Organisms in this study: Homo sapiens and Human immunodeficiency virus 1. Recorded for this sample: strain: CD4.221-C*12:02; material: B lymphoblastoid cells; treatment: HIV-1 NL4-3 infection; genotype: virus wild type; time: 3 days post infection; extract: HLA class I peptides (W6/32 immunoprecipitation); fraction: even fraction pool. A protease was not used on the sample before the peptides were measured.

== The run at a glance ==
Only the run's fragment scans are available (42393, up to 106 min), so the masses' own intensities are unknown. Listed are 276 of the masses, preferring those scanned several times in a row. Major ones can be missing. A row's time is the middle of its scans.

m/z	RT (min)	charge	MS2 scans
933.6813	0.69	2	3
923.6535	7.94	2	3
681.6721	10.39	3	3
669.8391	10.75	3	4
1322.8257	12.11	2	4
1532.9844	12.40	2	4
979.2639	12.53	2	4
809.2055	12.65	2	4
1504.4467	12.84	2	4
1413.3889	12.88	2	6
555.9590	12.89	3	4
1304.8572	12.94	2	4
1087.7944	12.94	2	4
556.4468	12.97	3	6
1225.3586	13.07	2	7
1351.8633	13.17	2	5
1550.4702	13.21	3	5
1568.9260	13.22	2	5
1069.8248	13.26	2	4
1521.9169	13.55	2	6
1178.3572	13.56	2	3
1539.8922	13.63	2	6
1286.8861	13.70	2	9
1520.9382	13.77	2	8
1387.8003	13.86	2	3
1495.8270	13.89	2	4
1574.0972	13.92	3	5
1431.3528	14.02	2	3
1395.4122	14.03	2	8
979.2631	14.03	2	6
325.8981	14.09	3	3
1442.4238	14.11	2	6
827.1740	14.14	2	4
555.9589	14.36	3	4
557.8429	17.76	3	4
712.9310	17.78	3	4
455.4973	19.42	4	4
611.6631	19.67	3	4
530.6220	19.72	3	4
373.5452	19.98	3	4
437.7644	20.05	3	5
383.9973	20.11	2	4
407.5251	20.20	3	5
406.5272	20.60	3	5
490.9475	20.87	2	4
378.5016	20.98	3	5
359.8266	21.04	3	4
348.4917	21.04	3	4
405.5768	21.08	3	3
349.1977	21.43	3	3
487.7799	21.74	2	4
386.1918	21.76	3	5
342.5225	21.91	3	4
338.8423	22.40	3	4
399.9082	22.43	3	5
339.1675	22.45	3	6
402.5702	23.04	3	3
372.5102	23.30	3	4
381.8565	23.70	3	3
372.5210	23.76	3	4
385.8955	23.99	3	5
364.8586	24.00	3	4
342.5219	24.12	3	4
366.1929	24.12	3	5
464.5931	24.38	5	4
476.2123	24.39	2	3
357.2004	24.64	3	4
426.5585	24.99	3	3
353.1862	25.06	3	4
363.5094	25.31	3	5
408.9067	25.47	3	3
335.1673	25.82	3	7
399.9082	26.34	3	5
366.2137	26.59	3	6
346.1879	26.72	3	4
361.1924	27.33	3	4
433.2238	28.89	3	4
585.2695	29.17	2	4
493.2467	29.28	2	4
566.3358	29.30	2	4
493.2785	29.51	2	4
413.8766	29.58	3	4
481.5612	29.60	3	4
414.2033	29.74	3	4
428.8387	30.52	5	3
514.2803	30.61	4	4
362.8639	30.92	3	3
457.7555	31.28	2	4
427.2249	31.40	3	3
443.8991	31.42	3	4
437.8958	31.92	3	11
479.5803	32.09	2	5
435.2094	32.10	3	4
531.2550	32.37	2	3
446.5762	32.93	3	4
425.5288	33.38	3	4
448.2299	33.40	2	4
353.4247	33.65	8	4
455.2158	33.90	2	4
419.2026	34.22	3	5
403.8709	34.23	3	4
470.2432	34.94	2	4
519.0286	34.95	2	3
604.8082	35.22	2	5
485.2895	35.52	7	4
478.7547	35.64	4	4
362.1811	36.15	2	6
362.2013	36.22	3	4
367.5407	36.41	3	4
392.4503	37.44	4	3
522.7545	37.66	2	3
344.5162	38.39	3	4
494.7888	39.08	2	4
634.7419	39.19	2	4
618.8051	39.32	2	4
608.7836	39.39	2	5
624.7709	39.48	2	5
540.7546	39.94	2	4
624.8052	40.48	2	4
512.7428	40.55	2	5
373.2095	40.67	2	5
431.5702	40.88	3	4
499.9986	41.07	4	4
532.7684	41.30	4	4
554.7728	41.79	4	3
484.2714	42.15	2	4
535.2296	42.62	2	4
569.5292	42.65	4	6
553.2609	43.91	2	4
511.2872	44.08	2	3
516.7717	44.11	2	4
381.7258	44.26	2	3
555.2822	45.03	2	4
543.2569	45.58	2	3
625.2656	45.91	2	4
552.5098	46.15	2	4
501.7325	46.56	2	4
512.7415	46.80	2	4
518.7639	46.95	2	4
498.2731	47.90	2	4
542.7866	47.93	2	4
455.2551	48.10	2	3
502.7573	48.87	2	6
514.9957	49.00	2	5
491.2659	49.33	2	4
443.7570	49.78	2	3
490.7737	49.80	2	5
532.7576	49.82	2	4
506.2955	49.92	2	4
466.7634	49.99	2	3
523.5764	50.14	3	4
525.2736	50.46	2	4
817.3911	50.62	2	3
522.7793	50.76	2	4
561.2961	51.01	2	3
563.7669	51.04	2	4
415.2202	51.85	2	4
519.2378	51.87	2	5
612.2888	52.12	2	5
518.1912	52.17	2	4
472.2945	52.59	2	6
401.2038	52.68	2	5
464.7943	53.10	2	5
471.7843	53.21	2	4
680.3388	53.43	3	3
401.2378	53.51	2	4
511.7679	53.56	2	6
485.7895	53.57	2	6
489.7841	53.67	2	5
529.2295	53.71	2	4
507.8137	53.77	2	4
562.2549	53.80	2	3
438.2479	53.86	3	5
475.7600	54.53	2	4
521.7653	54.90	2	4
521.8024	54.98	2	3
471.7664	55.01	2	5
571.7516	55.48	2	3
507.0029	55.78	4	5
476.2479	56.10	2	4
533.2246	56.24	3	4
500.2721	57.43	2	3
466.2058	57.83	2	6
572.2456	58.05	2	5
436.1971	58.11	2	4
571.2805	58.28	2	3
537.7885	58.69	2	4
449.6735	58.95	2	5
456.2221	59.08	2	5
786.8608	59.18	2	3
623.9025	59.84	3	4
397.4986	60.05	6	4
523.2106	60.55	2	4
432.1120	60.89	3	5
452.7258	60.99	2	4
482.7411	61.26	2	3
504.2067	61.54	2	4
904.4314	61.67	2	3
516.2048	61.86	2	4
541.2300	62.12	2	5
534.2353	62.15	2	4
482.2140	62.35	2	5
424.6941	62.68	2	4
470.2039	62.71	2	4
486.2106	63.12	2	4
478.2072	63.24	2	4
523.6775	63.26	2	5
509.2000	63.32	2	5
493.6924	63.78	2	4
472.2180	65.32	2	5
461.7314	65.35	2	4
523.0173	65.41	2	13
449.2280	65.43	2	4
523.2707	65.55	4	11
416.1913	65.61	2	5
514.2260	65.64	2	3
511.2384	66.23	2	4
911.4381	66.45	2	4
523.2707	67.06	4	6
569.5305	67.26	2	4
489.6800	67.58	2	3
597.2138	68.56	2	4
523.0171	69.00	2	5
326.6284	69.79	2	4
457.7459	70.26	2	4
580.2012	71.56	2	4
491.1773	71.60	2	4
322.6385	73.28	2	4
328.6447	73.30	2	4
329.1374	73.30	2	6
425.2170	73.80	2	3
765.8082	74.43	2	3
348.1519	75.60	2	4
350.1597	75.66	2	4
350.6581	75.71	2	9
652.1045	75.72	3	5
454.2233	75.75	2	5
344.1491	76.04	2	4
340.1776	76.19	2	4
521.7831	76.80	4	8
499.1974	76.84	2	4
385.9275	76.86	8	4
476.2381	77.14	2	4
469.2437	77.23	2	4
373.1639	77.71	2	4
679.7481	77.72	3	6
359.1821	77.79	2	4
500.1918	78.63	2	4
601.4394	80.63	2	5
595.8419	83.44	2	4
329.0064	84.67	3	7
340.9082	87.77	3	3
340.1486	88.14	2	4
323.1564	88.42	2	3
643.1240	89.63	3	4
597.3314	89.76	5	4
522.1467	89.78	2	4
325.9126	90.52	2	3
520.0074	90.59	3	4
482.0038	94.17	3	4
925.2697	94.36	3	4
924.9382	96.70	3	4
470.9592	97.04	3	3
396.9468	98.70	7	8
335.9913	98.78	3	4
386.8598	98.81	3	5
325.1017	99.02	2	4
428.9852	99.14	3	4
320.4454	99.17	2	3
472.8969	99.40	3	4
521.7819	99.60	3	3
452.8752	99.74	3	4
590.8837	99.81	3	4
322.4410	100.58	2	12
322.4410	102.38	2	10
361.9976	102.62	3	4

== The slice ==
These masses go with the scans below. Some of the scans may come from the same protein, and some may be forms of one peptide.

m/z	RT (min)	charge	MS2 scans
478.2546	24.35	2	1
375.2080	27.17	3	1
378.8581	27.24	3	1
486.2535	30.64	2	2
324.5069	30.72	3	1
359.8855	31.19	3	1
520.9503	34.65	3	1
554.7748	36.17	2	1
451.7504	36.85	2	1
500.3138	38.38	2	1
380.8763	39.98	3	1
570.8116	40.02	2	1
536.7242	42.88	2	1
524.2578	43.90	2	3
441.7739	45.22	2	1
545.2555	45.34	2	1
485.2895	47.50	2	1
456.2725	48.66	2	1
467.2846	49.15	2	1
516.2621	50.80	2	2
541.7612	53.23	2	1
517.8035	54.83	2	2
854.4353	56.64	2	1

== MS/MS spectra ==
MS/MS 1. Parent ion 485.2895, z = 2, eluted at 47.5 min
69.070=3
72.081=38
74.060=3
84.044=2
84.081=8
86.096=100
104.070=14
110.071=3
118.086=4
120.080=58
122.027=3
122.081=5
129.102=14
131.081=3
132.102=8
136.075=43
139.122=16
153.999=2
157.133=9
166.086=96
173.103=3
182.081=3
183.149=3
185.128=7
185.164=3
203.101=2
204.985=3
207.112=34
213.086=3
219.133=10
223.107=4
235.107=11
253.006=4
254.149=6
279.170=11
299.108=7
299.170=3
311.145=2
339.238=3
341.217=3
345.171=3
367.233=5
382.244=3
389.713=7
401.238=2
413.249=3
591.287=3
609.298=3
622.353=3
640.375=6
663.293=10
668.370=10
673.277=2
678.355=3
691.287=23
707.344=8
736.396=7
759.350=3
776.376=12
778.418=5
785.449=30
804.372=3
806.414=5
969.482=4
Ranked matches: unassigned

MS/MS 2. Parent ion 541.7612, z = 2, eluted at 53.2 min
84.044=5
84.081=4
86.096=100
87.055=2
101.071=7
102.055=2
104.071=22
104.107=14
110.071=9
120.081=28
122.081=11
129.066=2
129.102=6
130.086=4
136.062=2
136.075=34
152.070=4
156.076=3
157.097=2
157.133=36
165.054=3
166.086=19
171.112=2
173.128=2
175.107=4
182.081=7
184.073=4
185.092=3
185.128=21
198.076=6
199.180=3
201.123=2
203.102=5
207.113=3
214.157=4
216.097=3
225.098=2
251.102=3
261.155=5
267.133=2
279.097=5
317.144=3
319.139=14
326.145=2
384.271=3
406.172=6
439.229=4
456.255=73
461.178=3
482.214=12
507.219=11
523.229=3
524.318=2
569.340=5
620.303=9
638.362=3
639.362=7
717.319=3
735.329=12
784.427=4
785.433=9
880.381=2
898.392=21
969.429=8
Ranked matches:
* IAYDITSHY (99%)
Protein: N-acetylgalactosaminyltransferase 7 (GALNT7, Q86SF2)
Ion assignments: 86.096 L/I immonium, 110.071 H immonium, 136.075 Y immonium, 157.133 a2, 182.081 y1, 185.128 b2, 225.098 int SH, 251.102 int YD-CO, 279.097 int YD, 319.139 y2, 326.145 int TSH, 406.172 y3, 439.229 int ITSH, 507.219 y4, 620.303 y5, 717.319 y6-H2O, 735.329 y6, 880.381 y7-H2O, 898.392 y7, 969.429 y8

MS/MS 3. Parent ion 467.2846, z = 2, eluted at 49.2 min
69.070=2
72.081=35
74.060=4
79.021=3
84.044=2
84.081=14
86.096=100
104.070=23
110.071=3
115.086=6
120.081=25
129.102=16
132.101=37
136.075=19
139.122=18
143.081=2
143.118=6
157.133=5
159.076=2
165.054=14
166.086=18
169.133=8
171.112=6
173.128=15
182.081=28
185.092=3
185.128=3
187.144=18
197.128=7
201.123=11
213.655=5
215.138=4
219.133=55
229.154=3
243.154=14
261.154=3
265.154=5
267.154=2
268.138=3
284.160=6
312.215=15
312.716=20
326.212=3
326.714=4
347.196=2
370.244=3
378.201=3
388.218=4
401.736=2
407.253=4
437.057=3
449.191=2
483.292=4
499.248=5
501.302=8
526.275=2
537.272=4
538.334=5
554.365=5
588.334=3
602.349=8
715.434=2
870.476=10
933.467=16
Ranked matches:
* TIKSTAISL (55%)
Ion assignments: 74.060 a1, 84.081 K-NH3 immonium, 86.096 L/I immonium, 132.101 y1, 187.144 a2, 197.128 b2-H2O, 201.123 y2-H2O, 215.138 b2, 219.133 y2, 388.218 int KSTA, 401.736 b8^2, 602.349 b6, 715.434 b7

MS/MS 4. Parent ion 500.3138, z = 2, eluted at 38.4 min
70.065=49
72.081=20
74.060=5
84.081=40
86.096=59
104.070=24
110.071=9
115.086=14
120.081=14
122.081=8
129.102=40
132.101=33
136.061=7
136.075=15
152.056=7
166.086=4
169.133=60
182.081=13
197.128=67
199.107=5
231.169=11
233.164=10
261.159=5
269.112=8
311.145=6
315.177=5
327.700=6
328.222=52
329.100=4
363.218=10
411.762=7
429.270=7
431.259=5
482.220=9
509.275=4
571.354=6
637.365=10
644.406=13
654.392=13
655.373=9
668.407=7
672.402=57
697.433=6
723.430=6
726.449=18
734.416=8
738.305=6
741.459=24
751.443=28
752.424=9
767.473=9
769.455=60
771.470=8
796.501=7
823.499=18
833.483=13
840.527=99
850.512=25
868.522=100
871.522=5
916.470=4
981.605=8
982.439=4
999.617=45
Ranked matches:
* KSKNLTPVL (99%)
Protein: F-actin-uncapping protein LRRC16A (CARMIL1, Q5VZK9)
Ion assignments: 70.065 P immonium, 72.081 V immonium, 74.060 T immonium, 84.081 K-NH3 immonium, 86.096 L/I immonium, 132.101 y1, 169.133 int PV-CO, 197.128 int PV, 199.107 b2-NH3, 231.169 y2, 327.700 b6-H2O^2, 328.222 y3, 429.270 y4, 571.354 b5, 644.406 a6, 654.392 b6-H2O, 655.373 b6-NH3, 672.402 b6, 741.459 a7, 751.443 b7-H2O, 752.424 b7-NH3, 769.455 b7, 840.527 a8, 850.512 b8-H2O, 868.522 b8, 871.522 y8, 999.617 p

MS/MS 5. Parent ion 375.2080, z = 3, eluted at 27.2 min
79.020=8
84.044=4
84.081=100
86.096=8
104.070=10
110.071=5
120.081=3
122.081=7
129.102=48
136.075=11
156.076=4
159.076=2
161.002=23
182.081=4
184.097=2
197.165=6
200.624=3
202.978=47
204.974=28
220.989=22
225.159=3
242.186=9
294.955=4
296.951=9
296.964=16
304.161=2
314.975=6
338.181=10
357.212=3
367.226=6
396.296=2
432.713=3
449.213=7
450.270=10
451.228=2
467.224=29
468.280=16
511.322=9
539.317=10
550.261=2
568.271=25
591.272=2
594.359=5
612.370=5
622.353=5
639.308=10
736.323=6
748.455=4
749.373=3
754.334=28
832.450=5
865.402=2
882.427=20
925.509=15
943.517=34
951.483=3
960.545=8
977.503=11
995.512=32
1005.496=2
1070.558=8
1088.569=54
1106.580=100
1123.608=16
Ranked matches:
* KLKDATERY (99%)
Protein: Microtubule-actin cross-linking factor 1, isoforms 1/2/3/4/5 (MACF1, Q9UPN3)
Ion assignments: 84.044 E-H2O immonium, 84.081 K-NH3 immonium, 86.096 L/I immonium, 136.075 Y immonium, 182.081 y1, 225.159 b2-NH3, 242.186 b2, 338.181 y2, 357.212 int LKD, 432.713 y7-H2O^2, 449.213 y3-H2O, 467.224 y3, 468.280 b4-NH3, 539.317 b5-NH3, 550.261 y4-H2O, 568.271 y4, 639.308 y5, 736.323 y6-H2O, 754.334 y6, 865.402 y7-NH3, 882.427 y7, 925.509 b8-NH3, 977.503 y8-H2O, 995.512 y8, 1123.608 p

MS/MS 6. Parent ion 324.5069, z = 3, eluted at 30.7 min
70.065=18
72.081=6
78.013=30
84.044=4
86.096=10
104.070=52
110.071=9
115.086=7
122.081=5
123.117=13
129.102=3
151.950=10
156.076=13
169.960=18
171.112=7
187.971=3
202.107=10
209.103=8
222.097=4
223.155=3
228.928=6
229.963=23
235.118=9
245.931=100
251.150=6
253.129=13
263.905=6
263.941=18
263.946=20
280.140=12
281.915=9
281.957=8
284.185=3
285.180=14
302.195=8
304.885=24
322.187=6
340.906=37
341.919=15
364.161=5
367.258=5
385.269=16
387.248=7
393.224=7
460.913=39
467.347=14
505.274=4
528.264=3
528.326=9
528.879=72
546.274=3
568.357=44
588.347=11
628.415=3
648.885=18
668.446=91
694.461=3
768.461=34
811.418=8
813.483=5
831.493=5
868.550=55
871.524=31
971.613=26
Ranked matches:
* AAHLPTQPH (90%)
Protein: Homeodomain-interacting protein kinase 2 (HIPK2, Q9H2X6)
Ion assignments: 70.065 P immonium, 84.044 Q-NH3 immonium, 86.096 L/I immonium, 110.071 H immonium, 115.086 a2, 156.076 y1, 235.118 y2-H2O, 253.129 y2, 280.140 b3, 364.161 y3-NH3, 393.224 b4, 811.418 y7-H2O

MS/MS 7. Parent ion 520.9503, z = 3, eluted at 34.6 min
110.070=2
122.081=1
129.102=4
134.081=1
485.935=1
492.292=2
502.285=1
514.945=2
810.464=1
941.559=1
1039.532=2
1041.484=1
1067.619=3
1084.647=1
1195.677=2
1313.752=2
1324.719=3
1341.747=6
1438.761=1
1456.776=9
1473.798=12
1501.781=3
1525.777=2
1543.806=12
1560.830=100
Ranked matches:
* RQLRNRLFQENS (60%)
Protein: Renin receptor (ATP6AP2, O75787), if the peptide is right
Ion assignments: 134.081 b2-H2O^2, 514.945 p-H2O^3, 1067.619 b8-NH3, 1084.647 b8, 1195.677 b9-NH3, 1313.752 a10, 1324.719 b10-NH3, 1341.747 b10, 1438.761 b11-NH3, 1560.830 p

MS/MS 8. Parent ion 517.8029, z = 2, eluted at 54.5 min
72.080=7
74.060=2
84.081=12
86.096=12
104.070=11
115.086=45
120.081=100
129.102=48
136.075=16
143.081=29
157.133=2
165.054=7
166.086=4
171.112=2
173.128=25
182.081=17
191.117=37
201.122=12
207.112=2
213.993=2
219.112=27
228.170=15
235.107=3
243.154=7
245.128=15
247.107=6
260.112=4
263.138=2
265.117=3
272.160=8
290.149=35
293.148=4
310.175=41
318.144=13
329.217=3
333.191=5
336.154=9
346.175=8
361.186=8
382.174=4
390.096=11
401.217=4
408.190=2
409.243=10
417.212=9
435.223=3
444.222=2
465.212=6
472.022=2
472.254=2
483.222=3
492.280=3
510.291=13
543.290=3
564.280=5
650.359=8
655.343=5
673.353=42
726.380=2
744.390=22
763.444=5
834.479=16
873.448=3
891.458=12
Ranked matches:
* SLALRLAQY (45%)
* SIAIVRQTF (5%)
* SLALPSPPRP (5%)
Different peptides fit this precursor.
Ion assignments, assuming the first: 86.096 L/I immonium, 136.075 Y immonium, 173.128 a2, 182.081 y1, 201.122 b2, 272.160 b3, 650.359 y5, 763.444 y6, 834.479 y7

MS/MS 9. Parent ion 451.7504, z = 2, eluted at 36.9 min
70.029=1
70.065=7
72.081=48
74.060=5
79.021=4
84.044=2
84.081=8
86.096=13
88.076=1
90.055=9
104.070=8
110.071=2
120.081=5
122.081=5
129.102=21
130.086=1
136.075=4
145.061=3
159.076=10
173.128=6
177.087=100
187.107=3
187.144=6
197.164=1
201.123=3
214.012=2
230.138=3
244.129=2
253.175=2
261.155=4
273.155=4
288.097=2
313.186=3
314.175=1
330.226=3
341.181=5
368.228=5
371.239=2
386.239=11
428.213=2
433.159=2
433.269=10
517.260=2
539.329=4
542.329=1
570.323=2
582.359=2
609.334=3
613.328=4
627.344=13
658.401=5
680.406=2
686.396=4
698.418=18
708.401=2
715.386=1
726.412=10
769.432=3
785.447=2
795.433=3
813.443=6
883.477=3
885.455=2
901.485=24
Ranked matches:
* SGKLPSGVSA (99%)
Protein: RRP12-like protein (RRP12, Q5JTH9)
Ion assignments: 70.065 P immonium, 72.081 V immonium, 84.081 K-NH3 immonium, 86.096 L/I immonium, 90.055 y1, 145.061 b2, 159.076 y2-H2O, 177.087 y2, 187.107 int VS, 244.129 int SGV, 273.155 b3, 314.175 b7^2, 341.181 int PSGV, 368.228 b4-H2O, 386.239 b4, 428.213 int PSGVS, 517.260 y6, 542.329 a6, 570.323 b6, 609.334 b7-H2O, 627.344 b7, 698.418 a8, 708.401 b8-H2O, 726.412 b8, 785.447 a9, 795.433 b9-H2O, 813.443 b9

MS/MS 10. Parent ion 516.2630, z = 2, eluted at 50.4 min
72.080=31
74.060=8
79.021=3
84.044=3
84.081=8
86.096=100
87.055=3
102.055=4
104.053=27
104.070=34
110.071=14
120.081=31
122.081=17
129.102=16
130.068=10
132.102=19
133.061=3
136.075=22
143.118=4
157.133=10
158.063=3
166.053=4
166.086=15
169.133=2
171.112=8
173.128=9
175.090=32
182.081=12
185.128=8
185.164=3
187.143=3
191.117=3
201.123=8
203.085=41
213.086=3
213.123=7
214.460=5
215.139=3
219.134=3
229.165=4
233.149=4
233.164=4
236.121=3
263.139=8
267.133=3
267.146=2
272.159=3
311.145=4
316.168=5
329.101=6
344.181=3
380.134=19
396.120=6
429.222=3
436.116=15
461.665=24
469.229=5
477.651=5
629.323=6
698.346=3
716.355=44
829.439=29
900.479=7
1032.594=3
Ranked matches:
* MAISERPDL (99%)
Protein: RRP12-like protein (RRP12, Q5JTH9)
Ion assignments: 84.044 E-H2O immonium, 86.096 L/I immonium, 102.055 E immonium, 104.053 M immonium, 132.102 y1, 157.133 int AI-CO, 173.128 int IS-CO, 175.090 a2, 185.128 int AI, 201.123 int IS, 203.085 b2, 213.086 int PD, 272.159 int AIS, 316.168 b3, 344.181 y3, 629.323 y5, 698.346 y6-H2O, 716.355 y6, 829.439 y7, 900.479 y8

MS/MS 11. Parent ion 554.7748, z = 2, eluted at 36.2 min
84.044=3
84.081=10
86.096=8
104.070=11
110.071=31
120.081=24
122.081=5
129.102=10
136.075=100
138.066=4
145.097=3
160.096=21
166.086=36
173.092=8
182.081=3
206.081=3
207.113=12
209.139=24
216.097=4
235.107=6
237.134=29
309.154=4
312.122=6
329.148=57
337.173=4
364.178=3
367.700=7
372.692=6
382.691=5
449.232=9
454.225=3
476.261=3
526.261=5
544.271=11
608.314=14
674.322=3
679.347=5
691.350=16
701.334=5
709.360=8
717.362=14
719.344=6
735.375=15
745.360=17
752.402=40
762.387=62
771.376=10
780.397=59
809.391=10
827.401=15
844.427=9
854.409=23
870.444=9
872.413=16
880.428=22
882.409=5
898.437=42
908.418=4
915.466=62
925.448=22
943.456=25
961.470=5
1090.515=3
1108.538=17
Ranked matches:
* HVKENTAYF (99%)
Protein: Microtubule-actin cross-linking factor 1, isoforms 1/2/3/4/5 (MACF1, Q9UPN3)
Ion assignments: 84.044 E-H2O immonium, 84.081 K-NH3 immonium, 110.071 H immonium, 120.081 F immonium, 136.075 Y immonium, 145.097 int TA-CO, 166.086 y1, 173.092 int TA, 207.113 int AY-CO, 209.139 a2, 216.097 int NT, 235.107 int AY, 237.134 b2, 329.148 y2, 476.261 b4-H2O, 608.314 b5, 691.350 b6-H2O, 709.360 b6, 752.402 a7, 762.387 b7-H2O, 780.397 b7, 854.409 y7-H2O, 872.413 y7, 915.466 a8, 925.448 b8-H2O, 943.456 b8, 1108.538 p

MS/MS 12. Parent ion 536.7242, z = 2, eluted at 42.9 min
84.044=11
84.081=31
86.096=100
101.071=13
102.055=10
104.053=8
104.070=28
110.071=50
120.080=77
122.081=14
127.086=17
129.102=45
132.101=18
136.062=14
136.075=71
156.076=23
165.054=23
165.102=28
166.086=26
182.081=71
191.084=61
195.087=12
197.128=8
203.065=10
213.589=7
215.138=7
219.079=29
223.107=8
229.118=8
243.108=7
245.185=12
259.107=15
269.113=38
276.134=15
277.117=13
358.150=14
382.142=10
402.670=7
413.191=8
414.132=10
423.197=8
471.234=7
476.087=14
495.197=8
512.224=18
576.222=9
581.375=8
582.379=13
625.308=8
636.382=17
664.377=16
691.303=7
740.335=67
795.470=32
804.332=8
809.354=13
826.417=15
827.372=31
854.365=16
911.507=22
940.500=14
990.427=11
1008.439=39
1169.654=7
Ranked matches:
* M(+15.99)AYGHIDSY (99%)
Protein: E3 ubiquitin-protein ligase Praja-1 (PJA1, Q8NG27)
Ion assignments: 86.096 L/I immonium, 104.053 M immonium, 110.071 H immonium, 136.075 Y immonium, 182.081 y1, 191.084 a2, 219.079 b2, 269.113 y2, 358.150 int YGH, 382.142 b3, 402.670 b7^2, 423.197 int GHID, 471.234 int YGHI, 512.224 b5-CH4SO, 576.222 b5, 625.308 b6-CH4SO, 691.303 y6, 740.335 b7-CH4SO, 804.332 b7, 854.365 y7

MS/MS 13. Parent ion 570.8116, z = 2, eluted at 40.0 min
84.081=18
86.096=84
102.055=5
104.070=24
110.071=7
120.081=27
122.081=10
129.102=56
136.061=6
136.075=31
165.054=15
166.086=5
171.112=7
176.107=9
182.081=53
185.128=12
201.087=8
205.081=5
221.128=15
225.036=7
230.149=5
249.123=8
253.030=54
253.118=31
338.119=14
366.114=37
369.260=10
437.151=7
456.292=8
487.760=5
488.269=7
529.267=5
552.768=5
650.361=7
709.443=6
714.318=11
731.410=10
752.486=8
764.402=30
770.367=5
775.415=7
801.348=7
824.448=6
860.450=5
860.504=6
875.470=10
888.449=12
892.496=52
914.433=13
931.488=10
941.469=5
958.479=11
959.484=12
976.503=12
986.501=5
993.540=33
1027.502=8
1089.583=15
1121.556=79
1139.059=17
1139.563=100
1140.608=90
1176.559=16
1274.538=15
Ranked matches:
* FTKNQRISF (99%)
Protein: 2'-5'-oligoadenylate synthase 2 (OAS2, P29728)
Ion assignments: 84.081 K-NH3 immonium, 86.096 L/I immonium, 120.081 F immonium, 166.086 y1, 221.128 a2, 249.123 b2, 253.118 y2, 488.269 b8^2, 650.361 y5, 764.402 y6, 775.415 b6, 875.470 y7-NH3, 892.496 y7, 993.540 y8, 1140.608 p

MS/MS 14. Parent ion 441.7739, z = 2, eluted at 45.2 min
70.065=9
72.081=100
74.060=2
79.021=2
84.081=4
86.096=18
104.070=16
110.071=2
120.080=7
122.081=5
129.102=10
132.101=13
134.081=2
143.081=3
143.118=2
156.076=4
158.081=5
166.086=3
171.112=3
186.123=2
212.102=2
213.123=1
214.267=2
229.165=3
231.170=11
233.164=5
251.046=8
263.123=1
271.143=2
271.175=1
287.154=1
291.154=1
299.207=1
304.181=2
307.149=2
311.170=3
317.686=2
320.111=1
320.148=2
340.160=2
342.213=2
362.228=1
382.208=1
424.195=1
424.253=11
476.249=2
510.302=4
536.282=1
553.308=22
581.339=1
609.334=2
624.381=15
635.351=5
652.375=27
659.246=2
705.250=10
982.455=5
Ranked matches:
* AAKAPNVVL (95%)
Protein: Arylsulfatase K (ARSK, Q6UWY0)
Ion assignments: 70.065 P immonium, 72.081 V immonium, 84.081 K-NH3 immonium, 86.096 L/I immonium, 132.101 y1, 143.081 b2, 212.102 int PN, 231.170 y2, 271.175 b3, 311.170 int PNV, 317.686 b7-H2O^2, 342.213 b4, 382.208 int APNV, 536.282 b6-NH3, 553.308 b6, 624.381 a7, 635.351 b7-NH3, 652.375 b7

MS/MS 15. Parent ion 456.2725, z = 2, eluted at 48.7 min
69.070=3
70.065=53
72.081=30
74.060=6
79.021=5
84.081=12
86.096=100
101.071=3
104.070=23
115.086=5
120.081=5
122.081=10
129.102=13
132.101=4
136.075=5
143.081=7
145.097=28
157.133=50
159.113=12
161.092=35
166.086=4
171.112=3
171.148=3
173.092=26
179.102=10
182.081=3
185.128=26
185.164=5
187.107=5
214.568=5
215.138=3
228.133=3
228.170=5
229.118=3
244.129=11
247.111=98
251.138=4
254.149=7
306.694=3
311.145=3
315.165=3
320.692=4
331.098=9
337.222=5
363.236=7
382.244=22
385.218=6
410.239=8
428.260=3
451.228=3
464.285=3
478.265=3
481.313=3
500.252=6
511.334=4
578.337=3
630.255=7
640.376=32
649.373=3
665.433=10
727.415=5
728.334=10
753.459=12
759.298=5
Ranked matches:
* AIVKPGVPM (70%)
Protein: Hypoxia up-regulated protein 1 (HYOU1, Q9Y4L1), if the peptide is right
Ion assignments: 70.065 P immonium, 72.081 V immonium, 84.081 K-NH3 immonium, 86.096 L/I immonium, 157.133 a2, 185.128 b2, 228.170 int VK, 247.111 y2, 254.149 int PGV, 382.244 int VKPG, 500.252 y5, 665.433 b7, 727.415 y7

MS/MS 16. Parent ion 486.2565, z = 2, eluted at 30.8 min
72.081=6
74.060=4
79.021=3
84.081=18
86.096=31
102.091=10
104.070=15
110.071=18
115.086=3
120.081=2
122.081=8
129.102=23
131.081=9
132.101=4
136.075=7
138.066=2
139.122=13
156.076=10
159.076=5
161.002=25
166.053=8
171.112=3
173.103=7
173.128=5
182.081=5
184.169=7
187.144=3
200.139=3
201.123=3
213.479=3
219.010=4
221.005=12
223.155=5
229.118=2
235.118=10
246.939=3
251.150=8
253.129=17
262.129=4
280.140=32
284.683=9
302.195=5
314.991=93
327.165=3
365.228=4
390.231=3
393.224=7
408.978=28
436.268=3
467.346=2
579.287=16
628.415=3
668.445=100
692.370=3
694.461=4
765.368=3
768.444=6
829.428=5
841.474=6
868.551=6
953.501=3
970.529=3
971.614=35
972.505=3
Same neutral mass as scan 6, at another charge and at about the same time. Shared peaks include scan 6's b3, b4, y1 and y2.
Ranked matches:
* AAHLPTQPH (99%)
Protein: Homeodomain-interacting protein kinase 2 (HIPK2, Q9H2X6)
Ion assignments: 74.060 T immonium, 86.096 L/I immonium, 110.071 H immonium, 115.086 a2, 138.066 y1-H2O, 156.076 y1, 235.118 y2-H2O, 253.129 y2, 262.129 b3-H2O, 280.140 b3, 327.165 int PTQ, 365.228 a4, 393.224 b4, 579.287 y5, 692.370 y6, 829.428 y7

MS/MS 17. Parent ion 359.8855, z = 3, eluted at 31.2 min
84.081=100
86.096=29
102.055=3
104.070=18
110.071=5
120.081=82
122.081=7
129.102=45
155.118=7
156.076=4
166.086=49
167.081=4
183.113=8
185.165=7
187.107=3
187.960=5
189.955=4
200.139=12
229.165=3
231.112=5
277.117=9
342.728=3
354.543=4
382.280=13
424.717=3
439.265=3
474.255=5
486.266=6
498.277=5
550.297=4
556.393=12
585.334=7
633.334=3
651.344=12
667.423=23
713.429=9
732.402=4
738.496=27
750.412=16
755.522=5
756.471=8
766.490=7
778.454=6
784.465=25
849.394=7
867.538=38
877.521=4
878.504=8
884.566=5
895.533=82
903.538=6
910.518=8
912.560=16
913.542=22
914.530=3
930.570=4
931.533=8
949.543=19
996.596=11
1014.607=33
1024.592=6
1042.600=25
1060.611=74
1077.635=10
Ranked matches:
* KAKVTRVEF (99%)
Protein: Hypoxia up-regulated protein 1 (HYOU1, Q9Y4L1)
Ion assignments: 84.081 K-NH3 immonium, 102.055 E immonium, 120.081 F immonium, 166.086 y1, 183.113 b2-NH3, 200.139 b2, 277.117 y2-H2O, 342.728 b6^2, 486.266 int TRVE, 550.297 y4, 633.334 y5-H2O, 651.344 y5, 667.423 b6-NH3, 732.402 y6-H2O, 750.412 y6, 766.490 b7-NH3, 878.504 y7, 884.566 a8, 895.533 b8-NH3, 912.560 b8, 931.533 y8-H2O, 949.543 y8, 1077.635 p

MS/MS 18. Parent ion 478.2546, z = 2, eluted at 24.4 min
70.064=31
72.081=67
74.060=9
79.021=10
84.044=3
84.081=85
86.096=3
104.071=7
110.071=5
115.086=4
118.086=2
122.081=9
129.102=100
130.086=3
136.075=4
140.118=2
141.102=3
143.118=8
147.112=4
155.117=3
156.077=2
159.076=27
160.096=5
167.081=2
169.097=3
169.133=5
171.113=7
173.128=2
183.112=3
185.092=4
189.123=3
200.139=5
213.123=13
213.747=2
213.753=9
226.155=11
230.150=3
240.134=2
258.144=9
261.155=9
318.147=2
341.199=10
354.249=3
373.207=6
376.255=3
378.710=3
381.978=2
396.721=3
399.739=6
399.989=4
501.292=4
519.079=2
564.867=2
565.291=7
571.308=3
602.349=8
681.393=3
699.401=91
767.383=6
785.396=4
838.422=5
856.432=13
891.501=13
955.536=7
Ranked matches:
* VAM(+15.99)KHPSAV (99%)
Protein: Coatomer subunit gamma-2 (COPG2, Q9UBF2) (or a close relative)
Ion assignments: 70.064 P immonium, 72.081 V immonium, 84.081 K-NH3 immonium, 110.071 H immonium, 118.086 y1, 143.118 a2, 171.113 b2, 189.123 y2, 258.144 y3-H2O, 318.147 b3, 373.207 y4, 565.291 b5-H2O, 767.383 b7, 785.396 y7, 838.422 b8, 856.432 y8

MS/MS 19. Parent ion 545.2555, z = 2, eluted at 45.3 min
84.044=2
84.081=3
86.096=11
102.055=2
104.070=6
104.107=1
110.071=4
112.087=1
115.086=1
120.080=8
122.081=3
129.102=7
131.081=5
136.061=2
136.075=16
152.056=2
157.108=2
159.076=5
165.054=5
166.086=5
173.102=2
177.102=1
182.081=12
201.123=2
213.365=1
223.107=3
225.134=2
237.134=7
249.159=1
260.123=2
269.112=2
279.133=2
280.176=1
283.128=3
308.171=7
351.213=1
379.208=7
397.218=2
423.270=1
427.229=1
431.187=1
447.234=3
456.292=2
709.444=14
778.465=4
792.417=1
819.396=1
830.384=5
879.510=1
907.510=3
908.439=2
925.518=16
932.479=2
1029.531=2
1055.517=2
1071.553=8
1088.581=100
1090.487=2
Ranked matches:
* SATPRYMTY (95%)
Protein: 26S proteasome regulatory subunit 7 (PSMC2, P35998)
Ion assignments: 112.087 R-NH3 immonium, 131.081 a2, 136.075 Y immonium, 159.076 b2, 182.081 y1, 260.123 b3, 283.128 y2, 830.384 y6

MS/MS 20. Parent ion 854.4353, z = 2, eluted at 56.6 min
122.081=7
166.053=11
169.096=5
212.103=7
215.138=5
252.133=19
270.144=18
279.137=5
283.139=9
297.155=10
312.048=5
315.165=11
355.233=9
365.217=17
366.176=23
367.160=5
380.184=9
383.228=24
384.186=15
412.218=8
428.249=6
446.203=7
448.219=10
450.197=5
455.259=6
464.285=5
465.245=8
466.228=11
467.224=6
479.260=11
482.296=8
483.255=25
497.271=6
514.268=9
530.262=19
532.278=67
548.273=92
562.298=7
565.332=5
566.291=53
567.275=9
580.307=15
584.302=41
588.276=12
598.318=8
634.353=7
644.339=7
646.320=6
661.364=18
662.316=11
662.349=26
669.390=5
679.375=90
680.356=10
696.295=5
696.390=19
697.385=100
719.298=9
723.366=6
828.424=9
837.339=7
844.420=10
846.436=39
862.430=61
Ranked matches: not identified

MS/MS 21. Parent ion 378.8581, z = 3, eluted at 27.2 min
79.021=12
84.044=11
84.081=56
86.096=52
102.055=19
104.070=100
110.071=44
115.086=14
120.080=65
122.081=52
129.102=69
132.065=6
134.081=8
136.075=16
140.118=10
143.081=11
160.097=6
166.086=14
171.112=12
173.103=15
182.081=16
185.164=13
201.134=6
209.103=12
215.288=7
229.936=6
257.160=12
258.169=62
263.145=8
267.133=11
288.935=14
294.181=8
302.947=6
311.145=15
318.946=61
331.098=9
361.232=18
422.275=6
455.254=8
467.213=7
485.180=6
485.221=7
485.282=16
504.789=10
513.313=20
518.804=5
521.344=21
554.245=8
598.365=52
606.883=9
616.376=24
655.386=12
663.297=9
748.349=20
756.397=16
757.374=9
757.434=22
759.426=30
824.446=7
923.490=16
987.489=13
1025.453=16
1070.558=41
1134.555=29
Ranked matches:
* HAM(+15.99)EEVKKF (90%)
Protein: KH domain-containing, RNA-binding, signal transduction-associated protein 1 (KHDRBS1, Q07666)
Ion assignments: 84.044 E-H2O immonium, 84.081 K-NH3 immonium, 102.055 E immonium, 110.071 H immonium, 120.080 F immonium, 166.086 y1, 209.103 b2, 294.181 y2, 422.275 y3, 485.180 b4, 521.344 y4, 1134.555 p

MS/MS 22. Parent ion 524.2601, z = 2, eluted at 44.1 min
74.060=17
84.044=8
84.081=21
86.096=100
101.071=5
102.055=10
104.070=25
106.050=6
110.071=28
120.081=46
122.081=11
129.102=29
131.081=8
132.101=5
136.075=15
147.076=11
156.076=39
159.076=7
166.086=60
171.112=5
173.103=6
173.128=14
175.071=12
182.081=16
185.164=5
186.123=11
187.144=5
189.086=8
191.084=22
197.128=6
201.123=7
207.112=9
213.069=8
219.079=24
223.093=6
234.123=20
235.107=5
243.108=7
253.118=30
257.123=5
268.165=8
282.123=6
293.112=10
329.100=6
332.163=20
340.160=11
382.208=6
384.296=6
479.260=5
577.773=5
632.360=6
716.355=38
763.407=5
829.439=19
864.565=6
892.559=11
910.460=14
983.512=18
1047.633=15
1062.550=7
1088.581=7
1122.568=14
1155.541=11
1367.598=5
Relative to scan 10, this peptide measures about 15.99 Da heavier. The peaks in common include that scan's y1, y6 and y7. Shifted by that mass: that scan's b2 to 219.079, b3 to 332.163.
Ranked matches:
* M(+15.99)AISERPDL (90%)
Protein: RRP12-like protein (RRP12, Q5JTH9)
Ion assignments: 84.044 E-H2O immonium, 86.096 L/I immonium, 102.055 E immonium, 132.101 y1, 191.084 a2, 219.079 b2, 268.165 b3-CH4SO, 332.163 b3, 716.355 y6, 829.439 y7

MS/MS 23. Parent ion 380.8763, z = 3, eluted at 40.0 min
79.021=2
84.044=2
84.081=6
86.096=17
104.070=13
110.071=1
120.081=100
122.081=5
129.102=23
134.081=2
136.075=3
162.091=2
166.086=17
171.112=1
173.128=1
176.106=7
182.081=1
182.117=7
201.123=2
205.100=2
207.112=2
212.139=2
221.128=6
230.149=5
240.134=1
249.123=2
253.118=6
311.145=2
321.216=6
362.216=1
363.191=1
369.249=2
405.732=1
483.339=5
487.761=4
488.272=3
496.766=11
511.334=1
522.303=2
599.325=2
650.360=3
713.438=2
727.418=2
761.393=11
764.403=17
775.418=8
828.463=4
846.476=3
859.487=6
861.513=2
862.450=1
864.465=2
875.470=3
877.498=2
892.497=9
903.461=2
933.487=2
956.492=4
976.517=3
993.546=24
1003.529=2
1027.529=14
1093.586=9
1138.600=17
Same neutral mass as scan 13, at another charge and at about the same time. Recurring here: scan 13's b6, b8^2, y1, y2, y5, y6, y7 and y8.
Ranked matches:
* FTKNQRISF (99%)
Protein: 2'-5'-oligoadenylate synthase 2 (OAS2, P29728)
Ion assignments: 84.044 Q-NH3 immonium, 84.081 K-NH3 immonium, 86.096 L/I immonium, 120.081 F immonium, 166.086 y1, 173.128 int IS-CO, 201.123 int IS, 212.139 int TK-H2O, 221.128 a2, 230.149 int TK, 249.123 b2, 253.118 y2, 488.272 b8^2, 522.303 y4, 650.360 y5, 764.403 y6, 775.418 b6, 875.470 y7-NH3, 892.497 y7, 976.517 y8-NH3, 993.546 y8

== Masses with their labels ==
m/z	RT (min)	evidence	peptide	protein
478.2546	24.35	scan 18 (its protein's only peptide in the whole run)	VAM(+15.99)KHPSAV	COPG2 (or a close relative) (rests on one peptide)
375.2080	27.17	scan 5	KLKDATERY	MACF1
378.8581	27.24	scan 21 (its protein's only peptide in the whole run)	HAM(+15.99)EEVKKF	KHDRBS1 (rests on one peptide)
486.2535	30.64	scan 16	AAHLPTQPH	HIPK2
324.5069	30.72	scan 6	AAHLPTQPH	HIPK2
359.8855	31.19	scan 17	KAKVTRVEF	HYOU1
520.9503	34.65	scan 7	RQLRNRLFQENS (uncertain)	ATP6AP2, if the peptide is right
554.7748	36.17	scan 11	HVKENTAYF	MACF1
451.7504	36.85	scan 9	SGKLPSGVSA	RRP12
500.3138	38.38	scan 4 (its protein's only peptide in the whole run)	KSKNLTPVL	CARMIL1 (rests on one peptide)
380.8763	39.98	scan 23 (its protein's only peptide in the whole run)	FTKNQRISF	OAS2 (rests on one peptide)
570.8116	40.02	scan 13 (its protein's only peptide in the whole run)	FTKNQRISF	OAS2 (rests on one peptide)
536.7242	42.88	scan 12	M(+15.99)AYGHIDSY	PJA1
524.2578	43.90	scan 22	M(+15.99)AISERPDL	RRP12
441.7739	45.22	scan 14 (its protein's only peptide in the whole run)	AAKAPNVVL	ARSK (rests on one peptide)
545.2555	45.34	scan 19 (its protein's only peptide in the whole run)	SATPRYMTY	PSMC2 (rests on one peptide)
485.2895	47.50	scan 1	unassigned	-
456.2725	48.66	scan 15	AIVKPGVPM (uncertain)	HYOU1, if the peptide is right
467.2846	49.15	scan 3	TIKSTAISL (uncertain)	-
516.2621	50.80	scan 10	MAISERPDL	RRP12
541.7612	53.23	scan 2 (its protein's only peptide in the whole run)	IAYDITSHY	GALNT7 (rests on one peptide)
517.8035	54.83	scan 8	SLALRLAQY (only a guess)	-
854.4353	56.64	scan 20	unassigned	-

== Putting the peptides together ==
- Scans 5 and 11: 2 peptides of Microtubule-actin cross-linking factor 1, isoforms 1/2/3/4/5 (MACF1, Q9UPN3). These scans cover residues 781-789 and 3972-3980 of its 7388 residues.
- Scans 9, 10 and 22: 2 peptides of RRP12-like protein (RRP12, Q5JTH9). These scans cover residues 4-13 and 649-657 of its 1297 residues.